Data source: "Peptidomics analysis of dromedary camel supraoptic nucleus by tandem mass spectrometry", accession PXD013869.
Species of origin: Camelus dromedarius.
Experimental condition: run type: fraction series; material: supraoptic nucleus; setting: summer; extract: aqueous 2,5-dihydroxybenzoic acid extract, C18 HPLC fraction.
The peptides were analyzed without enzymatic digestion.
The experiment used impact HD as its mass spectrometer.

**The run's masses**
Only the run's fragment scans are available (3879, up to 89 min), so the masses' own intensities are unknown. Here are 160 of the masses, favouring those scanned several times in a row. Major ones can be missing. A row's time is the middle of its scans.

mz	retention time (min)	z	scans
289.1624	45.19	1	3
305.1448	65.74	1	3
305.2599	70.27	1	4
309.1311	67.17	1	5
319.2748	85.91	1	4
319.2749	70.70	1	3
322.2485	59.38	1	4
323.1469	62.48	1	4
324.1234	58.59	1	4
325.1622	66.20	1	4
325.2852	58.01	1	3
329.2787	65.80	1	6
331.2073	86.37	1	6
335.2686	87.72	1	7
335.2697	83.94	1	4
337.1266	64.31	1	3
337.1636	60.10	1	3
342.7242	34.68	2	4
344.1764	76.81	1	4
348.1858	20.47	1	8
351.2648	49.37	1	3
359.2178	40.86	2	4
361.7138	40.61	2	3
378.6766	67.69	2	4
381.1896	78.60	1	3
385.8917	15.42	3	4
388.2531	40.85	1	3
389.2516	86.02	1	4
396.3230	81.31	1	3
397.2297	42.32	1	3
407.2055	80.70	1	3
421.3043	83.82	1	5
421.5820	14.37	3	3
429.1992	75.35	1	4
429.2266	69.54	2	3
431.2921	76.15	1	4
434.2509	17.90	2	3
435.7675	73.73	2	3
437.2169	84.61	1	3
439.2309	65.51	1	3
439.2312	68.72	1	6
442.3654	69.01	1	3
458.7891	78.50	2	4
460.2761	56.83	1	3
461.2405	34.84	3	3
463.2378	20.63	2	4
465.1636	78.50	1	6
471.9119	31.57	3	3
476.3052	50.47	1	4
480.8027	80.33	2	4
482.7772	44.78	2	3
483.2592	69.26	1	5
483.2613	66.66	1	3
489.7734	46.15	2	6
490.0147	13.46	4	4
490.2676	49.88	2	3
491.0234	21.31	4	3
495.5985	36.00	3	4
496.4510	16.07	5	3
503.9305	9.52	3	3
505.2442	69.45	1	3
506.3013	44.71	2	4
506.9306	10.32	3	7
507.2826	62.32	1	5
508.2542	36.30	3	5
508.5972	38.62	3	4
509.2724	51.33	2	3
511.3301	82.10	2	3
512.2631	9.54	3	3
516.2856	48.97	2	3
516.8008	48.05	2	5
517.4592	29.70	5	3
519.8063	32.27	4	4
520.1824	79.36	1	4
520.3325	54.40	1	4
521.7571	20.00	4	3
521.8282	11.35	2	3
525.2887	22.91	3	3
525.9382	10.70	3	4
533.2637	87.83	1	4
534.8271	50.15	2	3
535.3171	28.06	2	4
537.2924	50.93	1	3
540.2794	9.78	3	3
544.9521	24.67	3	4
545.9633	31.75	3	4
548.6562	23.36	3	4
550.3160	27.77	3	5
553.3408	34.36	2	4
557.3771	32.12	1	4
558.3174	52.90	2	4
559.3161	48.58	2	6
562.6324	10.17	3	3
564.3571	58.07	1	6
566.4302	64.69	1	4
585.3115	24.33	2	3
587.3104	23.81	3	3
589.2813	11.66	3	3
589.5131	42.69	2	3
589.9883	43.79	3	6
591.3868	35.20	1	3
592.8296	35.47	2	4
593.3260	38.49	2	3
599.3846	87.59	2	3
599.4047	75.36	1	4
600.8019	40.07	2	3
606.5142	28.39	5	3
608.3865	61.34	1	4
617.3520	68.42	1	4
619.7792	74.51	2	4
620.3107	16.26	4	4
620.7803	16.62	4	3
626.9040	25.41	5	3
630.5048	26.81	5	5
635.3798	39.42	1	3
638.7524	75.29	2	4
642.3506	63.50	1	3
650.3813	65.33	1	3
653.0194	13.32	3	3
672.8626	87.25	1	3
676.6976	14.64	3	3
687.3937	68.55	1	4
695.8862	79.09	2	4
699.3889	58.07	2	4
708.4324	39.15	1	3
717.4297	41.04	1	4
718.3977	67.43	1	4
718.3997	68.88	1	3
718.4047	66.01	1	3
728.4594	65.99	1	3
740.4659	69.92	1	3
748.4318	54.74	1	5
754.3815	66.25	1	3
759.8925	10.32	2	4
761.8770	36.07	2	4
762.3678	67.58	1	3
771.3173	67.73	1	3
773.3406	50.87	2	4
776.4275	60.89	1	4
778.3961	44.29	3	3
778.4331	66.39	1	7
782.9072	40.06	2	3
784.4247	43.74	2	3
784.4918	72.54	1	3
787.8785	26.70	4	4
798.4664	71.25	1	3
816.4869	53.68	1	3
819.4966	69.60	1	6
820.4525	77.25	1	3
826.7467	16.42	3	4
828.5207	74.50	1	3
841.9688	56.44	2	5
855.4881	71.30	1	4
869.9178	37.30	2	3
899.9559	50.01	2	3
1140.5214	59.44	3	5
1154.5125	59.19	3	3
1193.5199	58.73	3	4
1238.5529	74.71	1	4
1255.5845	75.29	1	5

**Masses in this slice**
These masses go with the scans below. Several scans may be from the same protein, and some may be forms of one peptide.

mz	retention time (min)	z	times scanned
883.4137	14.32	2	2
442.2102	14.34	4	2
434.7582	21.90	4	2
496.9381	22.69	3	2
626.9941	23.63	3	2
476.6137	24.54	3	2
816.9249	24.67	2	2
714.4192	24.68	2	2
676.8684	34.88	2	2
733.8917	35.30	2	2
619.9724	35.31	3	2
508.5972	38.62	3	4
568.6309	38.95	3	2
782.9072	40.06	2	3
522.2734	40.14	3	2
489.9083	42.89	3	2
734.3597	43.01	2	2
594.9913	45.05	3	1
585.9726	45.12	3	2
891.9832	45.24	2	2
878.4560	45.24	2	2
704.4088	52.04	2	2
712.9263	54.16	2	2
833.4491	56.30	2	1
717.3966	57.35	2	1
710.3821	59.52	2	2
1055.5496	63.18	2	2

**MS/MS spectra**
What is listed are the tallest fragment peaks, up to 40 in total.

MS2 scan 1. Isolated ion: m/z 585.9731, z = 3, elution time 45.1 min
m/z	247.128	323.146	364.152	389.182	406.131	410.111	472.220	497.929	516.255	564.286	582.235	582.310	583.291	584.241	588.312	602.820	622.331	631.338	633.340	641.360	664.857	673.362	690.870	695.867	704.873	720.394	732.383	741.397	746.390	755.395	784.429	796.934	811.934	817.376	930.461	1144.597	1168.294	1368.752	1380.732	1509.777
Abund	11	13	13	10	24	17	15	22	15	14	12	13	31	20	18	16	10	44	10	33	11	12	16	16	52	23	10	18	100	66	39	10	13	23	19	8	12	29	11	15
Best candidate: YAELRAKSTPSGFTLD
Confidence: confident, 99%
Source protein: Creatine kinase B-type (Cadr_000006514, A0A5N4E2R9)
Annotation: 247.128 y2, 796.934 y15 2+, 364.152 b3, 633.340 b5, 602.820 b11 2+, 631.338 b12 2+, 704.873 b13 2+, 1509.777 b14, 755.395 b14 2+, 811.934 b15 2+, 622.331 b12-H2O 2+, 695.867 b13-H2O 2+, 746.390 b14-H2O 2+, 389.182 internal PSGF

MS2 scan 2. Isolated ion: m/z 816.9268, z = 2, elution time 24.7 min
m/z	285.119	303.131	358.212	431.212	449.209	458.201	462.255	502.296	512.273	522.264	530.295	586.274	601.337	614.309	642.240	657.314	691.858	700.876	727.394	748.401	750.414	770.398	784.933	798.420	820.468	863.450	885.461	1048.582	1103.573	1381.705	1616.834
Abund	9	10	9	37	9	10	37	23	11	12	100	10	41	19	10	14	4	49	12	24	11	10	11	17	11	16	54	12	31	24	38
Best candidate: SGSAKVAFSAIRSTNH
Confidence: confident, 99%
Source protein: Cerebellin-1 (Cadr_000011412, A0A5N4DTQ2)
Annotation: 458.201 y4, 614.309 y5, 727.394 y6, 798.420 y7, 885.461 y8, 1103.573 y10, 303.131 b4, 431.212 b5, 530.295 b6, 601.337 b7, 748.401 b8, 285.119 b4-H2O, 512.273 b6-H2O, 502.296 a6

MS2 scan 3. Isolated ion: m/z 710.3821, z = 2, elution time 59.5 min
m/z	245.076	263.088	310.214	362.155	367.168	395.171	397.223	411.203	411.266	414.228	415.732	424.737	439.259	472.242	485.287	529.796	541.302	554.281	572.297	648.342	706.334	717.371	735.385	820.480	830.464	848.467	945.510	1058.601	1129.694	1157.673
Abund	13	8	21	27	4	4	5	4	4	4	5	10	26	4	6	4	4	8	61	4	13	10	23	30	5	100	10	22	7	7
Best candidate: SRGAIYSIPIVED
Confidence: confident, 99%
Source protein: Brevican core protein (Cadr_000024664, A0A5N4CP71)
Annotation: 263.088 y2, 362.155 y3, 572.297 y5, 485.287 b5, 648.342 b6, 735.385 b7, 848.467 b8, 424.737 b8 2+, 945.510 b9, 1058.601 b10, 529.796 b10 2+, 1157.673 b11, 245.076 y2-H2O, 554.281 y5-H2O, 717.371 b7-H2O, 830.464 b8-H2O, 415.732 b8-H2O 2+, 820.480 a8, 310.214 internal PIV, 411.266 internal SIPI, 439.259 internal PIVE

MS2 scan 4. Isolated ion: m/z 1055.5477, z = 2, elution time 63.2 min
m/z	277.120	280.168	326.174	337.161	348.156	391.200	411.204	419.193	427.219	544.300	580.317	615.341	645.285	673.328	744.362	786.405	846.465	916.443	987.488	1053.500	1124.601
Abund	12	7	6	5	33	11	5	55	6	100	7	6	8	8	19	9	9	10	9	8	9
Best candidate: FEAAPEVTAAPKPDAAPSIDL
Confidence: probable, 90%
Source protein: Clathrin coat assembly protein AP180 (Cadr_000009975, A0A5N4DX53)
Annotation: 544.300 y5, 615.341 y6, 846.465 y17 2+, 277.120 b2, 348.156 b3, 419.193 b4, 645.285 b6, 744.362 b7, 916.443 b9, 987.488 b10, 391.200 a4, 326.174 internal PEV, 427.219 internal PEVT, 580.317 internal PKPDAA

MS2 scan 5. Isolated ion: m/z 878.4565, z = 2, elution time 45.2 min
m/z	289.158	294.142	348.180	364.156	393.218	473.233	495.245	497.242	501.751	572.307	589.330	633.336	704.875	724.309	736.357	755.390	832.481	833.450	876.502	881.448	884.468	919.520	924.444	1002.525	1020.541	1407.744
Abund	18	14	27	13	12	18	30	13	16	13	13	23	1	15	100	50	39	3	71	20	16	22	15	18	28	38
The same neutral mass as scan 1, at another charge and at about the same time. Shared peaks include scan 1's b3, b5, b13 2+ and b14 2+.
Best candidate: YAELRAKSTPSGFTLD
Confidence: confident, 99%
Source protein: Creatine kinase B-type (Cadr_000006514, A0A5N4E2R9)
Annotation: 348.180 y3, 495.245 y4, 736.357 y7, 924.444 y9, 364.156 b3, 633.336 b5, 832.481 b7, 919.520 b8, 1020.541 b9, 704.875 b13 2+, 755.390 b14 2+, 1002.525 b9-H2O

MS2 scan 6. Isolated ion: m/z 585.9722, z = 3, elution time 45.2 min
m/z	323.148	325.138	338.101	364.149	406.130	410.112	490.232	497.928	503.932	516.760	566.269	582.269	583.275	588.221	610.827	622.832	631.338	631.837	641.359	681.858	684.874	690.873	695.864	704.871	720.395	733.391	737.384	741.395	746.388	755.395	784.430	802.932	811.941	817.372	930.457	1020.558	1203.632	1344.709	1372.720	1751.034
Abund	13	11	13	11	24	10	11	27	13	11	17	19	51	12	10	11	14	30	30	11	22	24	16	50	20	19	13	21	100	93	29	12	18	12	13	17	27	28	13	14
The same precursor as scan 1 and at about the same time. Recurring here: scan 1's b3, b12 2+, b13 2+, b14 2+ and b15 2+.
Best candidate: YAELRAKSTPSGFTLD
Confidence: probable, 90%
Source protein: Creatine kinase B-type (Cadr_000006514, A0A5N4E2R9)
Annotation: 364.149 b3, 1020.558 b9, 631.338 b12 2+, 704.871 b13 2+, 755.395 b14 2+, 811.941 b15 2+, 695.864 b13-H2O 2+, 746.388 b14-H2O 2+, 802.932 b15-H2O 2+, 490.232 internal PSGFT

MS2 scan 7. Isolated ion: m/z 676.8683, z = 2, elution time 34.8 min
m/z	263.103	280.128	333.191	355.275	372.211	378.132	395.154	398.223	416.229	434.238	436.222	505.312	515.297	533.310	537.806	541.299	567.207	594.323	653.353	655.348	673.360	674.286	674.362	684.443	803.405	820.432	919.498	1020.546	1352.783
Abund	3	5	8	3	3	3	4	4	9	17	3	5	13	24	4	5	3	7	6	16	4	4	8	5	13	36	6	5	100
Best candidate: FGKTVPKTVDNF
Confidence: confident, 99%
Source protein: Peptidyl-prolyl cis-trans isomerase (Cadr_000005150, A0A5N4E460)
Annotation: 280.128 y2, 395.154 y3, 820.432 y7, 919.498 y8, 1020.546 y9, 333.191 b3, 434.238 b4, 533.310 b5, 594.323 b11 2+, 263.103 y2-NH3, 378.132 y3-NH3, 803.405 y7-NH3, 416.229 b4-H2O, 515.297 b5-H2O, 505.312 a5, 541.299 internal PKTVD, 655.348 internal PKTVDN

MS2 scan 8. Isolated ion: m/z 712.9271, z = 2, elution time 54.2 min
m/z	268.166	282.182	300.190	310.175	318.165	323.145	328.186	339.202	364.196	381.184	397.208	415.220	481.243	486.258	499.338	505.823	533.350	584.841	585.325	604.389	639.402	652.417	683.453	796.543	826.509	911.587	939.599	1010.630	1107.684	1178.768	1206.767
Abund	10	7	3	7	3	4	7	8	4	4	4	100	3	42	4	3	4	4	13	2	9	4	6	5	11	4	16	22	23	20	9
Best candidate: [Acetyl]-ATLKEKLIAPVAE
Confidence: confident, 98%
Source protein: L-lactate dehydrogenase (Cadr_000029168, A0A5N4C677)
Annotation: 318.165 y3, 415.220 y4, 486.258 y5, 328.186 b3, 585.325 b5, 826.509 b7, 939.599 b8, 1010.630 b9, 505.823 b9 2+, 1107.684 b10, 1206.767 b11, 639.402 b12 2+, 397.208 y4-H2O, 310.175 b3-H2O, 300.190 a3, 911.587 a8, 1178.768 a11, 268.166 internal APV, 282.182 internal IAP, 339.202 internal APVA

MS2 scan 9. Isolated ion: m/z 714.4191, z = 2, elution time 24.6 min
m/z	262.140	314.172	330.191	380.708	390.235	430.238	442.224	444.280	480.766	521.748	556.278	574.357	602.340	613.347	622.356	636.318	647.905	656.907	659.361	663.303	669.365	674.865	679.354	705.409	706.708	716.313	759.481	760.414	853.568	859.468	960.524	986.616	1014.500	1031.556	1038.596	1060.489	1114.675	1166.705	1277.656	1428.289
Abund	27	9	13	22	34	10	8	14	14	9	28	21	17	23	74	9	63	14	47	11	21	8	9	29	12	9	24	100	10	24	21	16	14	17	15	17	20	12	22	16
Best candidate: AIEQNLGKALKKD
Confidence: confident, 99%
Source protein: Microtubule-associated protein 1B (Cadr_000004268, A0A5N4EDJ0)
Annotation: 262.140 y2, 390.235 y3, 574.357 y5, 759.481 y7, 986.616 y9, 1114.675 y10, 622.356 y11 2+, 314.172 b3, 442.224 b4, 556.278 b5, 669.365 b6, 1038.596 b10, 1166.705 b11, 647.905 b12 2+, 613.347 y11-H2O 2+, 705.409 precursor-H2O 2+

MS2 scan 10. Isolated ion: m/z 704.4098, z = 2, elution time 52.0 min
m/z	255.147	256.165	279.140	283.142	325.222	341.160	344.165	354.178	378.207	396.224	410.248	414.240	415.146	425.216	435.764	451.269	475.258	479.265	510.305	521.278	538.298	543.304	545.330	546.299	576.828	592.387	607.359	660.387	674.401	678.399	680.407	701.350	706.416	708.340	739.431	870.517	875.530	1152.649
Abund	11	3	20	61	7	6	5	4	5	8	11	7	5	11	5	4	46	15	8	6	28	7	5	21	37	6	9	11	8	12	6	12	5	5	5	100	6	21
Best candidate: AALPGQPVKAPVM[Oxidation]L
Confidence: confident, 99%
Source protein: Amino acid transporter heavy chain SLC3A2 (Cadr_000014313, A0A5N4DNW8)
Annotation: 279.140 y2, 378.207 y3, 475.258 y4, 546.299 y5, 674.401 y6, 870.517 y8, 435.764 y8 2+, 1152.649 y11, 576.828 y11 2+, 256.165 b3, 410.248 b5, 538.298 b6, 660.387 y13-NH3 2+, 521.278 b6-NH3, 510.305 a6, 283.142 internal PGQ, 325.222 internal PVK, 344.165 internal PVM[Oxidation], 396.224 internal LPGQ, 479.265 internal PGQPV, 592.387 internal PVKAPV, 607.359 internal PGQPVK

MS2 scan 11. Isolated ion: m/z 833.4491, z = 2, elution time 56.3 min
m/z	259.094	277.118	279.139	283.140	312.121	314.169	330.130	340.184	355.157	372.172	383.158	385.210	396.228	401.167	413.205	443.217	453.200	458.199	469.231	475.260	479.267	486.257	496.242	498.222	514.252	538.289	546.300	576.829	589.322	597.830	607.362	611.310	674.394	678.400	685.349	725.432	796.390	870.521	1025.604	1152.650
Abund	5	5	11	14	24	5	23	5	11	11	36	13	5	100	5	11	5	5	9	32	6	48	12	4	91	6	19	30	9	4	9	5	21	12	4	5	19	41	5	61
Relative to scan 10, this peptide measures about 258.08 Da heavier. Recurring here: that scan's y2, y4, y5, y6, y8, y11 and y11 2+. Moved by the same mass: that scan's b3 to 514.252 (b5 here), b6 to 796.390 (b8 here).
Best candidate: EEAALPGQPVKAPVM[Oxidation]L
Confidence: confident, 99%
Source protein: Amino acid transporter heavy chain SLC3A2 (Cadr_000014313, A0A5N4DNW8)
Annotation: 279.139 y2, 475.260 y4, 546.300 y5, 674.394 y6, 870.521 y8, 1152.650 y11, 576.829 y11 2+, 259.094 b2, 330.130 b3, 401.167 b4, 514.252 b5, 611.310 b6, 796.390 b8, 312.121 b3-H2O, 383.158 b4-H2O, 496.242 b5-H2O, 486.257 a5, 283.140 internal PGQ, 385.210 internal EAAL, 396.228 internal LPGQ, 479.267 internal PGQPV, 607.362 internal PGQPVK

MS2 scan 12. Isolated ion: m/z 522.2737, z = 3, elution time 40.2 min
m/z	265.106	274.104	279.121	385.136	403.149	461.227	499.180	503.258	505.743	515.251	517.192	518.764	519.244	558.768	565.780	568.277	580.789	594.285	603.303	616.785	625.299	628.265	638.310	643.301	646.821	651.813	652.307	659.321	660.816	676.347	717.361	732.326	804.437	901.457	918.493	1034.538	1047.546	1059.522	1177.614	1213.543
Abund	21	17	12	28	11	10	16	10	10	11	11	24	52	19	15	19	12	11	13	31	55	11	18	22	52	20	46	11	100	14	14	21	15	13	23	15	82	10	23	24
Best candidate: DGTENKSKFGANAIL
Confidence: confident, 99%
Source protein: Enolase (Cadr_000013178, A0A5N4DC45)
Annotation: 274.104 b3, 403.149 b4, 517.192 b5, 732.326 b7, 568.277 b11 2+, 625.299 b12 2+, 660.816 b13 2+, 717.361 b14 2+, 385.136 b4-H2O, 499.180 b5-H2O, 628.265 b6-NH3, 616.785 b12-NH3 2+, 651.813 b13-H2O 2+, 652.307 b13-NH3 2+

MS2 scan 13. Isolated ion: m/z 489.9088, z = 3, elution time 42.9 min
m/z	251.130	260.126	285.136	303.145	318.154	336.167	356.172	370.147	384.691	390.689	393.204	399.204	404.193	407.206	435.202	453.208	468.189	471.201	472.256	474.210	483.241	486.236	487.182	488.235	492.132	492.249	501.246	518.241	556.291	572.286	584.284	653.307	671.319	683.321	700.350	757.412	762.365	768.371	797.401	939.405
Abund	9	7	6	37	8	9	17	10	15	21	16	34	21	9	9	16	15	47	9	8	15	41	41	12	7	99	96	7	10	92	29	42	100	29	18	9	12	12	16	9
Best candidate: AFHDISPQAPTHF
Confidence: confident, 99%
Source protein: Histidine triad nucleotide-binding protein 1 (Cadr_000004600, A0A5N4EBW1)
Annotation: 303.145 y2, 404.193 y3, 501.246 y4, 251.130 y4 2+, 572.286 y5, 700.350 y6, 797.401 y7, 399.204 y7 2+, 356.172 b3, 471.201 b4, 584.284 b5, 671.319 b6, 336.167 b6 2+, 768.371 b7, 384.691 b7 2+, 285.136 y2-H2O, 483.241 y4-H2O, 683.321 y6-NH3, 390.689 y7-NH3 2+, 653.307 b6-H2O, 556.291 a5, 407.206 internal APTH, 453.208 internal HDIS

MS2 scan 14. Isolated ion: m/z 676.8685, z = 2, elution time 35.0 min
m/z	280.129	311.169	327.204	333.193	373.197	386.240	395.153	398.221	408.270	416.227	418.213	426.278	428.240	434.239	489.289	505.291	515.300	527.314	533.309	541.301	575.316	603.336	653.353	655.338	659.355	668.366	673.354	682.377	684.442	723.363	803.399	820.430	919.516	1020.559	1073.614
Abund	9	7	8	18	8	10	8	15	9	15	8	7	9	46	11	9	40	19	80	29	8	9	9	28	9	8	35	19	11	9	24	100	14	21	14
Same precursor as scan 7 and at about the same time. The peaks in common include scan 7's b3, b4, b5, y2, y3, y7, y8 and y9.
Best candidate: FGKTVPKTVDNF
Confidence: confident, 99%
Source protein: Peptidyl-prolyl cis-trans isomerase (Cadr_000005150, A0A5N4E460)
Annotation: 280.129 y2, 395.153 y3, 723.363 y6, 820.430 y7, 919.516 y8, 1020.559 y9, 603.336 y11 2+, 333.193 b3, 434.239 b4, 533.309 b5, 1073.614 b10, 803.399 y7-NH3, 416.227 b4-H2O, 515.300 b5-H2O, 668.366 precursor-NH3 2+, 327.204 internal PKT, 386.240 internal GKTV, 426.278 internal KTVP, 541.301 internal PKTVD, 655.338 internal PKTVDN

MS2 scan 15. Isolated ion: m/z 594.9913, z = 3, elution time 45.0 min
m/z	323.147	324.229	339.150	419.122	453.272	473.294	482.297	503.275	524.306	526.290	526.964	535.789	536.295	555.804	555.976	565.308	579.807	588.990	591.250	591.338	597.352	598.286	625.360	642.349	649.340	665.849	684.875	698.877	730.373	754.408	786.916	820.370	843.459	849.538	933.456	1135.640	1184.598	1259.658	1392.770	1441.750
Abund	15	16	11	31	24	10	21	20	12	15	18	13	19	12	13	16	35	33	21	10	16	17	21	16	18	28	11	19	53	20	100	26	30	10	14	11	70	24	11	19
Best candidate: PLLEATPKLGDEKDVSA
Confidence: confident, 99%
Source protein: Hsp90 co-chaperone Cdc37 (Cadr_000025367, A0A5N4CL99)
Annotation: 820.370 y8, 933.456 y9, 579.807 y11 2+, 1259.658 y12, 665.849 y13 2+, 730.373 y14 2+, 786.916 y15 2+, 843.459 y16 2+, 324.229 b3, 453.272 b4, 524.306 b5, 625.360 b6, 482.297 b9 2+, 1135.640 b11, 1392.770 b13, 754.408 b14 2+, 473.294 b9-H2O 2+, 588.990 precursor-H2O 3+

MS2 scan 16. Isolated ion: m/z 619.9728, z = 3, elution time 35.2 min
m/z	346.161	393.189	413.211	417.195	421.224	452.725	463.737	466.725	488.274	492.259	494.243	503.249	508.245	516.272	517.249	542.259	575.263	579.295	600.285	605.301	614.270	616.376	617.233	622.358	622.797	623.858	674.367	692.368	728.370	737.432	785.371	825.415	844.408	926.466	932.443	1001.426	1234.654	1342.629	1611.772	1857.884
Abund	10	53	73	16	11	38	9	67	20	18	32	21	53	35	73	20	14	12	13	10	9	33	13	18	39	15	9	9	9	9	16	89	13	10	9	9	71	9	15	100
Best candidate: VAAHHPGDFTPSVHASLD
Confidence: probable, 90%
Source protein: Hemoglobin subunit alpha (HBA, P63106) (or a close relative)
Annotation: 542.259 y5, 728.370 y7, 825.415 y8, 413.211 y8 2+, 926.466 y9, 463.737 y9 2+, 1342.629 y13, 844.408 y16 2+, 516.272 b5, 785.371 b8, 393.189 b8 2+, 932.443 b9, 466.725 b9 2+, 517.249 b10 2+, 1611.772 b16, 508.245 b10-H2O 2+, 600.285 b12-H2O 2+, 488.274 a5, 1857.884 precursor, 346.161 internal AHH, 417.195 internal AAHH, 421.224 internal PSVH, 492.259 internal PSVHA, 579.295 internal PSVHAS

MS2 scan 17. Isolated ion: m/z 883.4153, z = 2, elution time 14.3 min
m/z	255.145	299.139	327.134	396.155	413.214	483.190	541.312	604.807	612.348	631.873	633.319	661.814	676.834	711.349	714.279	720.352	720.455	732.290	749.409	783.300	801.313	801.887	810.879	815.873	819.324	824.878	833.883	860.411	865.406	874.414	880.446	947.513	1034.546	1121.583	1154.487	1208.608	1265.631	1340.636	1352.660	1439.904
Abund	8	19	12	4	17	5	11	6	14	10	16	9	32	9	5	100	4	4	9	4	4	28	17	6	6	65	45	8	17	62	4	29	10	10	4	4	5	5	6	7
Best candidate: YYSSGSSSPTHAKSAHV
Confidence: confident, 99%
Source protein: Claudin-11 (Claudin-11, A0A5N4EK57)
Annotation: 255.145 y2, 413.214 y4, 541.312 y5, 612.348 y6, 749.409 y7, 947.513 y9, 1034.546 y10, 1121.583 y11, 1208.608 y12, 604.807 y12 2+, 1265.631 y13, 633.319 y13 2+, 1352.660 y14, 676.834 y14 2+, 720.352 y15 2+, 801.887 y16 2+, 327.134 b2, 732.290 b7, 819.324 b8, 1154.487 b11, 824.878 b16 2+, 711.349 y15-H2O 2+, 396.155 b3-H2O, 483.190 b4-H2O, 714.279 b7-H2O, 801.313 b8-H2O, 815.873 b16-H2O 2+, 299.139 a2, 874.414 precursor-H2O 2+

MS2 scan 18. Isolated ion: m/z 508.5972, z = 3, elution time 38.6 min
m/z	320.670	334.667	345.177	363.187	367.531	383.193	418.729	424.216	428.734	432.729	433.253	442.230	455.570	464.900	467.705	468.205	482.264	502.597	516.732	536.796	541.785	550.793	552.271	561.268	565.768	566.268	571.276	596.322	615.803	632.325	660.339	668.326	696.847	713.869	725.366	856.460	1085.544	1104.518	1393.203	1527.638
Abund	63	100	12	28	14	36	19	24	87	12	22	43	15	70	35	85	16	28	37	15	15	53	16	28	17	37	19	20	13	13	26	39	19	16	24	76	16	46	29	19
Best candidate: PSKEPEPVVHYEI
Confidence: confident, 99%
Source protein: NADH dehydrogenase [ubiquinone] 1 beta subcomplex subunit 8 (Cadr_000009437, A0A5N4DKV3)
Annotation: 561.268 y4, 660.339 y5, 856.460 y7, 428.734 y7 2+, 541.785 y9 2+, 713.869 y12 2+, 442.230 b4, 668.326 b6, 334.667 b6 2+, 383.193 b7 2+, 432.729 b8 2+, 482.264 b9 2+, 550.793 b10 2+, 632.325 b11 2+, 696.847 b12 2+, 502.597 precursor-H2O 3+, 345.177 internal SKE, 433.253 internal PVVH, 596.322 internal PVVHY, 725.366 internal PVVHYE

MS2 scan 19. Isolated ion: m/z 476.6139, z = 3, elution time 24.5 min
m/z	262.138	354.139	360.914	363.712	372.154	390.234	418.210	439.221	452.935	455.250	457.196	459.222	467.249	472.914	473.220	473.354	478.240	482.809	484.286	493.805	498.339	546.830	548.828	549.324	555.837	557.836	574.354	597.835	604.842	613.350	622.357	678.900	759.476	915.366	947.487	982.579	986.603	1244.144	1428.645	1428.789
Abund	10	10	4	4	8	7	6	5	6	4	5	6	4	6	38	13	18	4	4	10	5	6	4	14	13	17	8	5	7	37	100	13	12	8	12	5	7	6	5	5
The same neutral mass as scan 9, in a different charge state and at about the same time. The peaks in common include that scan's y2, y3, y5, y7, y9 and y11 2+.
Best candidate: AIEQNLGKALKKD
Confidence: confident, 99%
Source protein: Microtubule-associated protein 1B (Cadr_000004268, A0A5N4EDJ0)
Annotation: 262.138 y2, 390.234 y3, 574.354 y5, 759.476 y7, 986.603 y9, 493.805 y9 2+, 557.836 y10 2+, 622.357 y11 2+, 678.900 y12 2+, 452.935 y12 3+, 548.828 y10-H2O 2+, 549.324 y10-NH3 2+, 613.350 y11-H2O 2+, 354.139 internal EQN-H2O, 372.154 internal EQN

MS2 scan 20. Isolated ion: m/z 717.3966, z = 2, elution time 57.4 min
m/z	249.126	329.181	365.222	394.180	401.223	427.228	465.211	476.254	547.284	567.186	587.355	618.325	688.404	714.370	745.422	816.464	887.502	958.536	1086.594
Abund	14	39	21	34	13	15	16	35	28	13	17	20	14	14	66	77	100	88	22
Best candidate: FTVQAAAGTLREVA
Confidence: confident, 99%
Source protein: Glutamate carboxypeptidase 2 (Cadr_000015381, A0A5N4DMA0)
Annotation: 587.355 y5, 688.404 y6, 745.422 y7, 816.464 y8, 887.502 y9, 958.536 y10, 1086.594 y11, 249.126 b2, 476.254 b4, 547.284 b5, 618.325 b6, 329.181 internal TVQ

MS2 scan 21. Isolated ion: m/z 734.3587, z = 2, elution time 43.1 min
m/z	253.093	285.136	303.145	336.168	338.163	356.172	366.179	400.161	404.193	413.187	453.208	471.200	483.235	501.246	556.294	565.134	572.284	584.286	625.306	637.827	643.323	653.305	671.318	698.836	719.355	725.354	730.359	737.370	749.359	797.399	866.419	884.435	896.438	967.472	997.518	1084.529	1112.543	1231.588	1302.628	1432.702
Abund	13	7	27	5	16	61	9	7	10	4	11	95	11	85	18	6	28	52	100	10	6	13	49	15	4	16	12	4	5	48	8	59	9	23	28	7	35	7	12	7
The same neutral mass as scan 13, at another charge and at about the same time. Recurring here: scan 13's b5, b6, b6 2+, y2, y3, y4, y5 and y7.
Best candidate: AFHDISPQAPTHF
Confidence: confident, 99%
Source protein: Histidine triad nucleotide-binding protein 1 (Cadr_000004600, A0A5N4EBW1)
Annotation: 303.145 y2, 404.193 y3, 501.246 y4, 572.284 y5, 797.399 y7, 884.435 y8, 997.518 y9, 1112.543 y10, 625.306 y11 2+, 698.836 y12 2+, 356.172 b3, 471.200 b4, 584.286 b5, 671.318 b6, 336.168 b6 2+, 896.438 b8, 967.472 b9, 1302.628 b12, 285.136 y2-H2O, 483.235 y4-H2O, 866.419 y8-H2O, 1231.588 y11-H2O, 338.163 b3-H2O, 653.305 b6-H2O, 556.294 a5, 643.323 a6, 725.354 precursor-H2O 2+, 253.093 internal HD, 366.179 internal HDI, 400.161 internal FHD, 453.208 internal HDIS

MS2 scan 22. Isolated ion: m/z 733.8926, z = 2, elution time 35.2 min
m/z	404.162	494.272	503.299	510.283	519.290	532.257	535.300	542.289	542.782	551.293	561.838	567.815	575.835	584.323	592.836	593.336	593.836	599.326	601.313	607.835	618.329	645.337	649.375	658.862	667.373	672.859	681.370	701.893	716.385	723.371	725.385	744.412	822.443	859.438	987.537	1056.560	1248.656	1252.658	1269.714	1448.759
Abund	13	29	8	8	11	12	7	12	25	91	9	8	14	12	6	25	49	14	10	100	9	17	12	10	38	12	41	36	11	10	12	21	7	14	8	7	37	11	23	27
Best candidate: M[Oxidation]QQKLVDKNIFS
Confidence: confident, 99%
Source protein: Cathepsin D (Cadr_000030493, A0A5N4BY99)
Annotation: 723.371 y6, 822.443 y7, 404.162 b3, 532.257 b4, 645.337 b5, 744.412 b6, 859.438 b7, 987.537 b8, 494.272 b8 2+, 551.293 b9 2+, 607.835 b10 2+, 681.370 b11 2+, 542.289 b9-H2O 2+, 542.782 b9-NH3 2+, 599.326 b10-NH3 2+, 672.859 b11-NH3 2+, 701.893 precursor-CH4SO 2+, 725.385 precursor-NH3 2+, 503.299 internal KNIF

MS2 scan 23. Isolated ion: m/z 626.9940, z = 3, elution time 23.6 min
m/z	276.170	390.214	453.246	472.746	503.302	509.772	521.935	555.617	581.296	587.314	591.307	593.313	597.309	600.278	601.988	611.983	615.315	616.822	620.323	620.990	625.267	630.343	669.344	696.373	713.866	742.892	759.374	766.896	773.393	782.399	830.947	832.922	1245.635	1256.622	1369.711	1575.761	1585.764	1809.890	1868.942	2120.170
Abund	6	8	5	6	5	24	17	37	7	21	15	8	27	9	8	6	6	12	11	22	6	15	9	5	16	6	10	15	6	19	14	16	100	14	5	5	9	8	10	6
Best candidate: TLTHGSVVSTRTYEKEA
Confidence: confident, 99%
Source protein: Fatty acid-binding protein (Cadr_000013537, A0A5N4DBU0)
Annotation: 1369.711 y12, 713.866 y13 2+, 782.399 y14 2+, 521.935 y14 3+, 832.922 y15 2+, 555.617 y15 3+, 593.313 y16 3+, 453.246 b4, 597.309 b6, 696.373 b7, 766.896 b14 2+, 830.947 b15 2+, 773.393 y14-H2O 2+, 620.990 precursor-H2O 3+

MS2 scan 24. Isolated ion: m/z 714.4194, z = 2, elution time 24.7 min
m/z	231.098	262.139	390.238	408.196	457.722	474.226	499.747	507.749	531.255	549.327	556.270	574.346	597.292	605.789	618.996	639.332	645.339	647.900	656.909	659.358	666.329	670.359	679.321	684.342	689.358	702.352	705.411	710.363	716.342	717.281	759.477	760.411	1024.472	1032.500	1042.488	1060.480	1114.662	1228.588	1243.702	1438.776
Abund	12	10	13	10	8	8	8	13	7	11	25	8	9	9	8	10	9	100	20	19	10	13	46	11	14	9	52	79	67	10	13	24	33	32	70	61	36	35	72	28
The same precursor as scan 9 and at about the same time. Recurring here: scan 9's b5, b12 2+, y2, y3, y5, y7 and y10.
Best candidate: AIEQNLGKALKKD
Confidence: confident, 99%
Source protein: Microtubule-associated protein 1B (Cadr_000004268, A0A5N4EDJ0)
Annotation: 262.139 y2, 390.238 y3, 574.346 y5, 759.477 y7, 1114.662 y10, 1243.702 y11, 556.270 b5, 647.900 b12 2+, 549.327 y10-NH3 2+, 705.411 precursor-H2O 2+

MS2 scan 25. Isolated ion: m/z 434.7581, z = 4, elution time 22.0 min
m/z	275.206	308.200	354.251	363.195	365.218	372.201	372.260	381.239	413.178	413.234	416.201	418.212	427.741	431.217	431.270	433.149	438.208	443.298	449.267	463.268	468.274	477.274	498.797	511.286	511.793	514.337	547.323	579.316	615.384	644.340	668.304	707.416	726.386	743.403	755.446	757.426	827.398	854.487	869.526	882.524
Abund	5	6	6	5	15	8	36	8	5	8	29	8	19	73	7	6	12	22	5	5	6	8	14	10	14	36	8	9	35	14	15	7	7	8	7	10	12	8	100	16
Best candidate: PITREEKPAVTAAPKK
Confidence: confident, 99%
Source protein: Alpha-crystallin B chain (Cadr_000028992, A0A5N4C7R6)
Annotation: 275.206 y2, 372.260 y3, 443.298 y4, 514.337 y5, 615.384 y6, 308.200 y6 2+, 882.524 y9, 726.386 b6, 854.487 b7, 427.741 b7 2+, 511.793 b9 2+, 354.251 y3-H2O, 579.316 b5-H2O, 511.286 internal PAVTAA

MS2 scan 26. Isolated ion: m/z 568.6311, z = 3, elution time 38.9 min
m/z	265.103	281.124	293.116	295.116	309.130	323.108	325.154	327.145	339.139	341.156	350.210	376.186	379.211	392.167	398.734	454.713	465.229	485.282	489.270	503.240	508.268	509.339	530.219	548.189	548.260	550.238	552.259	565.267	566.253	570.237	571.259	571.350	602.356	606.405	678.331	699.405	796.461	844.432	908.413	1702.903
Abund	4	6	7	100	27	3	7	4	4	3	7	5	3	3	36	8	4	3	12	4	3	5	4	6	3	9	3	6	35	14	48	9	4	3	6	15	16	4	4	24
Best candidate: PM[Oxidation]FTGKTEPPILGKGD
Confidence: confident, 99%
Source protein: G protein-regulated inducer of neurite outgrowth 1 (Cadr_000025805, A0A5N4CLY9)
Annotation: 376.186 y4, 489.270 y5, 602.356 y6, 699.405 y7, 350.210 y7 2+, 796.461 y8, 398.734 y8 2+, 392.167 b3, 550.238 b5, 678.331 b6, 908.413 b8, 454.713 b8 2+, 503.240 b9 2+, 844.432 b8-CH4SO, 606.405 internal PPILGK

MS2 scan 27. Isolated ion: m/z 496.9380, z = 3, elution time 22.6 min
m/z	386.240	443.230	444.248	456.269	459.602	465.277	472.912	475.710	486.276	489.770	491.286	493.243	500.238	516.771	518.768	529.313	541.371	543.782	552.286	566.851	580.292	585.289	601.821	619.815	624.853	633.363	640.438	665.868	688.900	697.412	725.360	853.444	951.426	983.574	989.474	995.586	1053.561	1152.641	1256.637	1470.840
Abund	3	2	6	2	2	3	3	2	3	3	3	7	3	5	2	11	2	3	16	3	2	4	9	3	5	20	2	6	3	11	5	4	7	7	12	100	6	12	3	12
Best candidate: SAKVAFSAIRSTNH
Confidence: probable, 90%
Source protein: Cerebellin-1 (Cadr_000011412, A0A5N4DTQ2)
Annotation: 443.230 y8 2+, 516.771 y9 2+, 552.286 y10 2+, 601.821 y11 2+, 665.868 y12 2+, 444.248 y12 3+, 386.240 b4, 543.782 y10-NH3 2+

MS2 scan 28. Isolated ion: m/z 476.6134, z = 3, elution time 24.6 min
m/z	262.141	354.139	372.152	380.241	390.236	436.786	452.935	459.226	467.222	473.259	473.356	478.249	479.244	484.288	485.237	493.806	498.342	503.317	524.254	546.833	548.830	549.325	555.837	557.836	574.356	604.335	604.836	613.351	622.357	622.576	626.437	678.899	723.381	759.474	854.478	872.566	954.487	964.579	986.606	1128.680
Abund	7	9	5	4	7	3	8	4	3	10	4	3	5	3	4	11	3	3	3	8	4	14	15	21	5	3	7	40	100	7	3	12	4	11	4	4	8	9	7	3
Same precursor as scan 19 and at about the same time. The peaks in common include scan 19's y5, y7, y9, y9 2+, y10 2+, y11 2+, y12 2+ and y12 3+.
Best candidate: AIEQNLGKALKKD
Confidence: confident, 99%
Source protein: Microtubule-associated protein 1B (Cadr_000004268, A0A5N4EDJ0)
Annotation: 262.141 y2, 390.236 y3, 503.317 y4, 574.356 y5, 759.474 y7, 380.241 y7 2+, 872.566 y8, 436.786 y8 2+, 986.606 y9, 493.806 y9 2+, 557.836 y10 2+, 622.357 y11 2+, 678.899 y12 2+, 452.935 y12 3+, 854.478 b8, 548.830 y10-H2O 2+, 549.325 y10-NH3 2+, 613.351 y11-H2O 2+, 354.139 internal EQN-H2O, 372.152 internal EQN, 485.237 internal IEQN

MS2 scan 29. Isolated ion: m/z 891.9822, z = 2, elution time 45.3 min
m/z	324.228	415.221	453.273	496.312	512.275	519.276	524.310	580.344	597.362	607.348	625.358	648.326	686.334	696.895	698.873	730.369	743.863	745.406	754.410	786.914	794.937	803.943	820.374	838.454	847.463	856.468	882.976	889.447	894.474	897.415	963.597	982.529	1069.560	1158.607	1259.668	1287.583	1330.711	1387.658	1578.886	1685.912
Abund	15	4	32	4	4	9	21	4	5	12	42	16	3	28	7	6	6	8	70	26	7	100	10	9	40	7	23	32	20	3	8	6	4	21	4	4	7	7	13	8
Same neutral mass as scan 15, at another charge and at about the same time. Recurring here: scan 15's b4, b5, b6, b14 2+, y8, y12, y14 2+ and y15 2+.
Best candidate: PLLEATPKLGDEKDVSA
Confidence: confident, 99%
Source protein: Hsp90 co-chaperone Cdc37 (Cadr_000025367, A0A5N4CL99)
Annotation: 519.276 y5, 648.326 y6, 820.374 y8, 1158.607 y11, 1259.668 y12, 1330.711 y13, 730.369 y14 2+, 786.914 y15 2+, 1685.912 y16, 324.228 b3, 453.273 b4, 524.310 b5, 625.358 b6, 963.597 b9, 696.895 b13 2+, 754.410 b14 2+, 803.943 b15 2+, 847.463 b16 2+, 607.348 b6-H2O, 745.406 b14-H2O 2+, 794.937 b15-H2O 2+, 838.454 b16-H2O 2+, 496.312 a5, 597.362 a6, 882.976 precursor-H2O 2+, 415.221 internal LEAT

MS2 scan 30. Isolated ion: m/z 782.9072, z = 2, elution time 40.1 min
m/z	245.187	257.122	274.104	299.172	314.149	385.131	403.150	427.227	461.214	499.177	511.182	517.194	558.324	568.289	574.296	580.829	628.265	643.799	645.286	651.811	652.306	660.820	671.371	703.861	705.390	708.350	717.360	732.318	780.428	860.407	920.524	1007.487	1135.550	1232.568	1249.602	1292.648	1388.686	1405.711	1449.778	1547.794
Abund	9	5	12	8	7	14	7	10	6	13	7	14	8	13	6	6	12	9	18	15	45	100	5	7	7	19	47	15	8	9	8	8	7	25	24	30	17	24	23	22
Same neutral mass as scan 12, at another charge and at about the same time. Shared peaks include that scan's b3, b4, b5, b7, b11 2+, b13 2+ and b14 2+.
Best candidate: DGTENKSKFGANAIL
Confidence: confident, 99%
Source protein: Enolase (Cadr_000013178, A0A5N4DC45)
Annotation: 245.187 y2, 558.324 y6, 705.390 y7, 920.524 y9, 1449.778 y14, 274.104 b3, 403.150 b4, 517.194 b5, 645.286 b6, 732.318 b7, 860.407 b8, 1007.487 b9, 1135.550 b11, 568.289 b11 2+, 1249.602 b12, 660.820 b13 2+, 717.360 b14 2+, 385.131 b4-H2O, 499.177 b5-H2O, 628.265 b6-NH3, 1232.568 b12-NH3, 651.811 b13-H2O 2+, 652.306 b13-NH3 2+, 708.350 b14-H2O 2+, 257.122 internal ANA, 299.172 internal NAI, 314.149 internal GANA

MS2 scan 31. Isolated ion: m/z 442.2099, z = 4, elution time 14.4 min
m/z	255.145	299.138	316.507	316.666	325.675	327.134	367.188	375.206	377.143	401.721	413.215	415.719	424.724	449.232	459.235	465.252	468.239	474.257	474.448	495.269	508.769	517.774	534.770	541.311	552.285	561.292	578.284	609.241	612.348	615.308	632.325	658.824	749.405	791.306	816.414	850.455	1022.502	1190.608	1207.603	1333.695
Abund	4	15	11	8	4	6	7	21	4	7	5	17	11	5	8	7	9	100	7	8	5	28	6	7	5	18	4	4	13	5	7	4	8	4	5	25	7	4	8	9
The same neutral mass as scan 17, at another charge and at about the same time. Shared peaks include that scan's b2, y2, y4, y5, y6 and y7.
Best candidate: YYSSGSSSPTHAKSAHV
Confidence: confident, 99%
Source protein: Claudin-11 (Claudin-11, A0A5N4EK57)
Annotation: 255.145 y2, 413.215 y4, 541.311 y5, 612.348 y6, 749.405 y7, 375.206 y7 2+, 850.455 y8, 474.257 y9 2+, 316.507 y9 3+, 517.774 y10 2+, 561.292 y11 2+, 327.134 b2, 465.252 y9-H2O 2+, 508.769 y10-H2O 2+, 552.285 y11-H2O 2+, 299.138 a2

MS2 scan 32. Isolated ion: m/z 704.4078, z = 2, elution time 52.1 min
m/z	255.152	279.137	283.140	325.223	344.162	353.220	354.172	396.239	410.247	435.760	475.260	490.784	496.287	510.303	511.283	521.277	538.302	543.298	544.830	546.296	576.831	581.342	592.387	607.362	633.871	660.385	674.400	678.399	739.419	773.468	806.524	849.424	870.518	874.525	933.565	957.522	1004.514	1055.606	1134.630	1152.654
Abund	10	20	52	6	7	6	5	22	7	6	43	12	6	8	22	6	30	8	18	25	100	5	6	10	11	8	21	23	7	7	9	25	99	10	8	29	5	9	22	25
The same precursor as scan 10 and at about the same time. The peaks in common include scan 10's y2, y4, y5, y6, y8, y8 2+, y11 and y11 2+.
Best candidate: AALPGQPVKAPVM[Oxidation]L
Confidence: confident, 99%
Source protein: Amino acid transporter heavy chain SLC3A2 (Cadr_000014313, A0A5N4DNW8)
Annotation: 279.137 y2, 475.260 y4, 546.296 y5, 674.400 y6, 773.468 y7, 870.518 y8, 435.760 y8 2+, 1055.606 y10, 1152.654 y11, 576.831 y11 2+, 353.220 b4, 410.247 b5, 538.302 b6, 933.565 b10, 806.524 y8-CH4SO, 544.830 y11-CH4SO 2+, 660.385 y13-NH3 2+, 521.277 b6-NH3, 325.223 a4, 510.303 a6, 283.140 internal PGQ, 344.162 internal PVM[Oxidation], 592.387 internal PVKAPV, 607.362 internal PGQPVK

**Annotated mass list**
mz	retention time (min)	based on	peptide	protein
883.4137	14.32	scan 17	YYSSGSSSPTHAKSAHV	Claudin-11
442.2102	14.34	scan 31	YYSSGSSSPTHAKSAHV	Claudin-11
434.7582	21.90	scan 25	PITREEKPAVTAAPKK	Alpha-crystallin B chain (A0A5N4C7R6)
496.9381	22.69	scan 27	SAKVAFSAIRSTNH	Cerebellin-1 (A0A5N4DTQ2)
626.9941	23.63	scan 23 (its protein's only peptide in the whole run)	TLTHGSVVSTRTYEKEA	Fatty acid-binding protein (A0A5N4DBU0) (rests on one peptide)
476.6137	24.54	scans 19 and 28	AIEQNLGKALKKD	Microtubule-associated protein 1B (A0A5N4EDJ0)
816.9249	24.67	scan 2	SGSAKVAFSAIRSTNH	Cerebellin-1 (A0A5N4DTQ2)
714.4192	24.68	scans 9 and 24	AIEQNLGKALKKD	Microtubule-associated protein 1B (A0A5N4EDJ0)
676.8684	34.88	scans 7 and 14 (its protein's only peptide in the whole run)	FGKTVPKTVDNF	Peptidyl-prolyl cis-trans isomerase (A0A5N4E460) (rests on one peptide)
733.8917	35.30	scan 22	M[Oxidation]QQKLVDKNIFS	Cathepsin D (A0A5N4BY99)
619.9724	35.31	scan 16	VAAHHPGDFTPSVHASLD	HBA (or a close relative)
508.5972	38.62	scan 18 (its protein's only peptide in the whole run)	PSKEPEPVVHYEI	NADH dehydrogenase [ubiquinone] 1 beta subcomplex subunit 8 (A0A5N4DKV3) (rests on one peptide)
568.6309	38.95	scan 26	PM[Oxidation]FTGKTEPPILGKGD	G protein-regulated inducer of neurite outgrowth 1 (A0A5N4CLY9)
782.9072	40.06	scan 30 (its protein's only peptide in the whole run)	DGTENKSKFGANAIL	Enolase (A0A5N4DC45) (rests on one peptide)
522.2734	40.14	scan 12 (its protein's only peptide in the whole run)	DGTENKSKFGANAIL	Enolase (A0A5N4DC45) (rests on one peptide)
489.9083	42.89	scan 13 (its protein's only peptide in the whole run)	AFHDISPQAPTHF	Histidine triad nucleotide-binding protein 1 (A0A5N4EBW1) (rests on one peptide)
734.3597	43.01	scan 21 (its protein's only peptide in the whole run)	AFHDISPQAPTHF	Histidine triad nucleotide-binding protein 1 (A0A5N4EBW1) (rests on one peptide)
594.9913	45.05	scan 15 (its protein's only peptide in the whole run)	PLLEATPKLGDEKDVSA	Hsp90 co-chaperone Cdc37 (A0A5N4CL99) (rests on one peptide)
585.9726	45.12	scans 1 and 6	YAELRAKSTPSGFTLD	Creatine kinase B-type (A0A5N4E2R9)
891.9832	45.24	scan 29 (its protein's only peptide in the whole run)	PLLEATPKLGDEKDVSA	Hsp90 co-chaperone Cdc37 (A0A5N4CL99) (rests on one peptide)
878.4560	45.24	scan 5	YAELRAKSTPSGFTLD	Creatine kinase B-type (A0A5N4E2R9)
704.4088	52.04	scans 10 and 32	AALPGQPVKAPVM[Oxidation]L	Amino acid transporter heavy chain SLC3A2 (A0A5N4DNW8)
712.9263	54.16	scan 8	[Acetyl]-ATLKEKLIAPVAE	L-lactate dehydrogenase (A0A5N4C677)
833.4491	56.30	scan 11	EEAALPGQPVKAPVM[Oxidation]L	Amino acid transporter heavy chain SLC3A2 (A0A5N4DNW8)
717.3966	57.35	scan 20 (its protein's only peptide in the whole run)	FTVQAAAGTLREVA	Glutamate carboxypeptidase 2 (A0A5N4DMA0) (rests on one peptide)
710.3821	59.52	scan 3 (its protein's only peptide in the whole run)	SRGAIYSIPIVED	Brevican core protein (A0A5N4CP71) (rests on one peptide)
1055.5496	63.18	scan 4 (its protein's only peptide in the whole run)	FEAAPEVTAAPKPDAAPSIDL	Clathrin coat assembly protein AP180 (A0A5N4DX53) (rests on one peptide)

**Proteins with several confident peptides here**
- Scans 2 and 27: 2 peptides of Cerebellin-1 (Cadr_000011412, A0A5N4DTQ2). These scans cover residues 57-72 of its 182 residues.
- Scans 10, 11 and 32: 2 peptides of Amino acid transporter heavy chain SLC3A2 (Cadr_000014313, A0A5N4DNW8). These scans cover residues 391-406 of its 546 residues.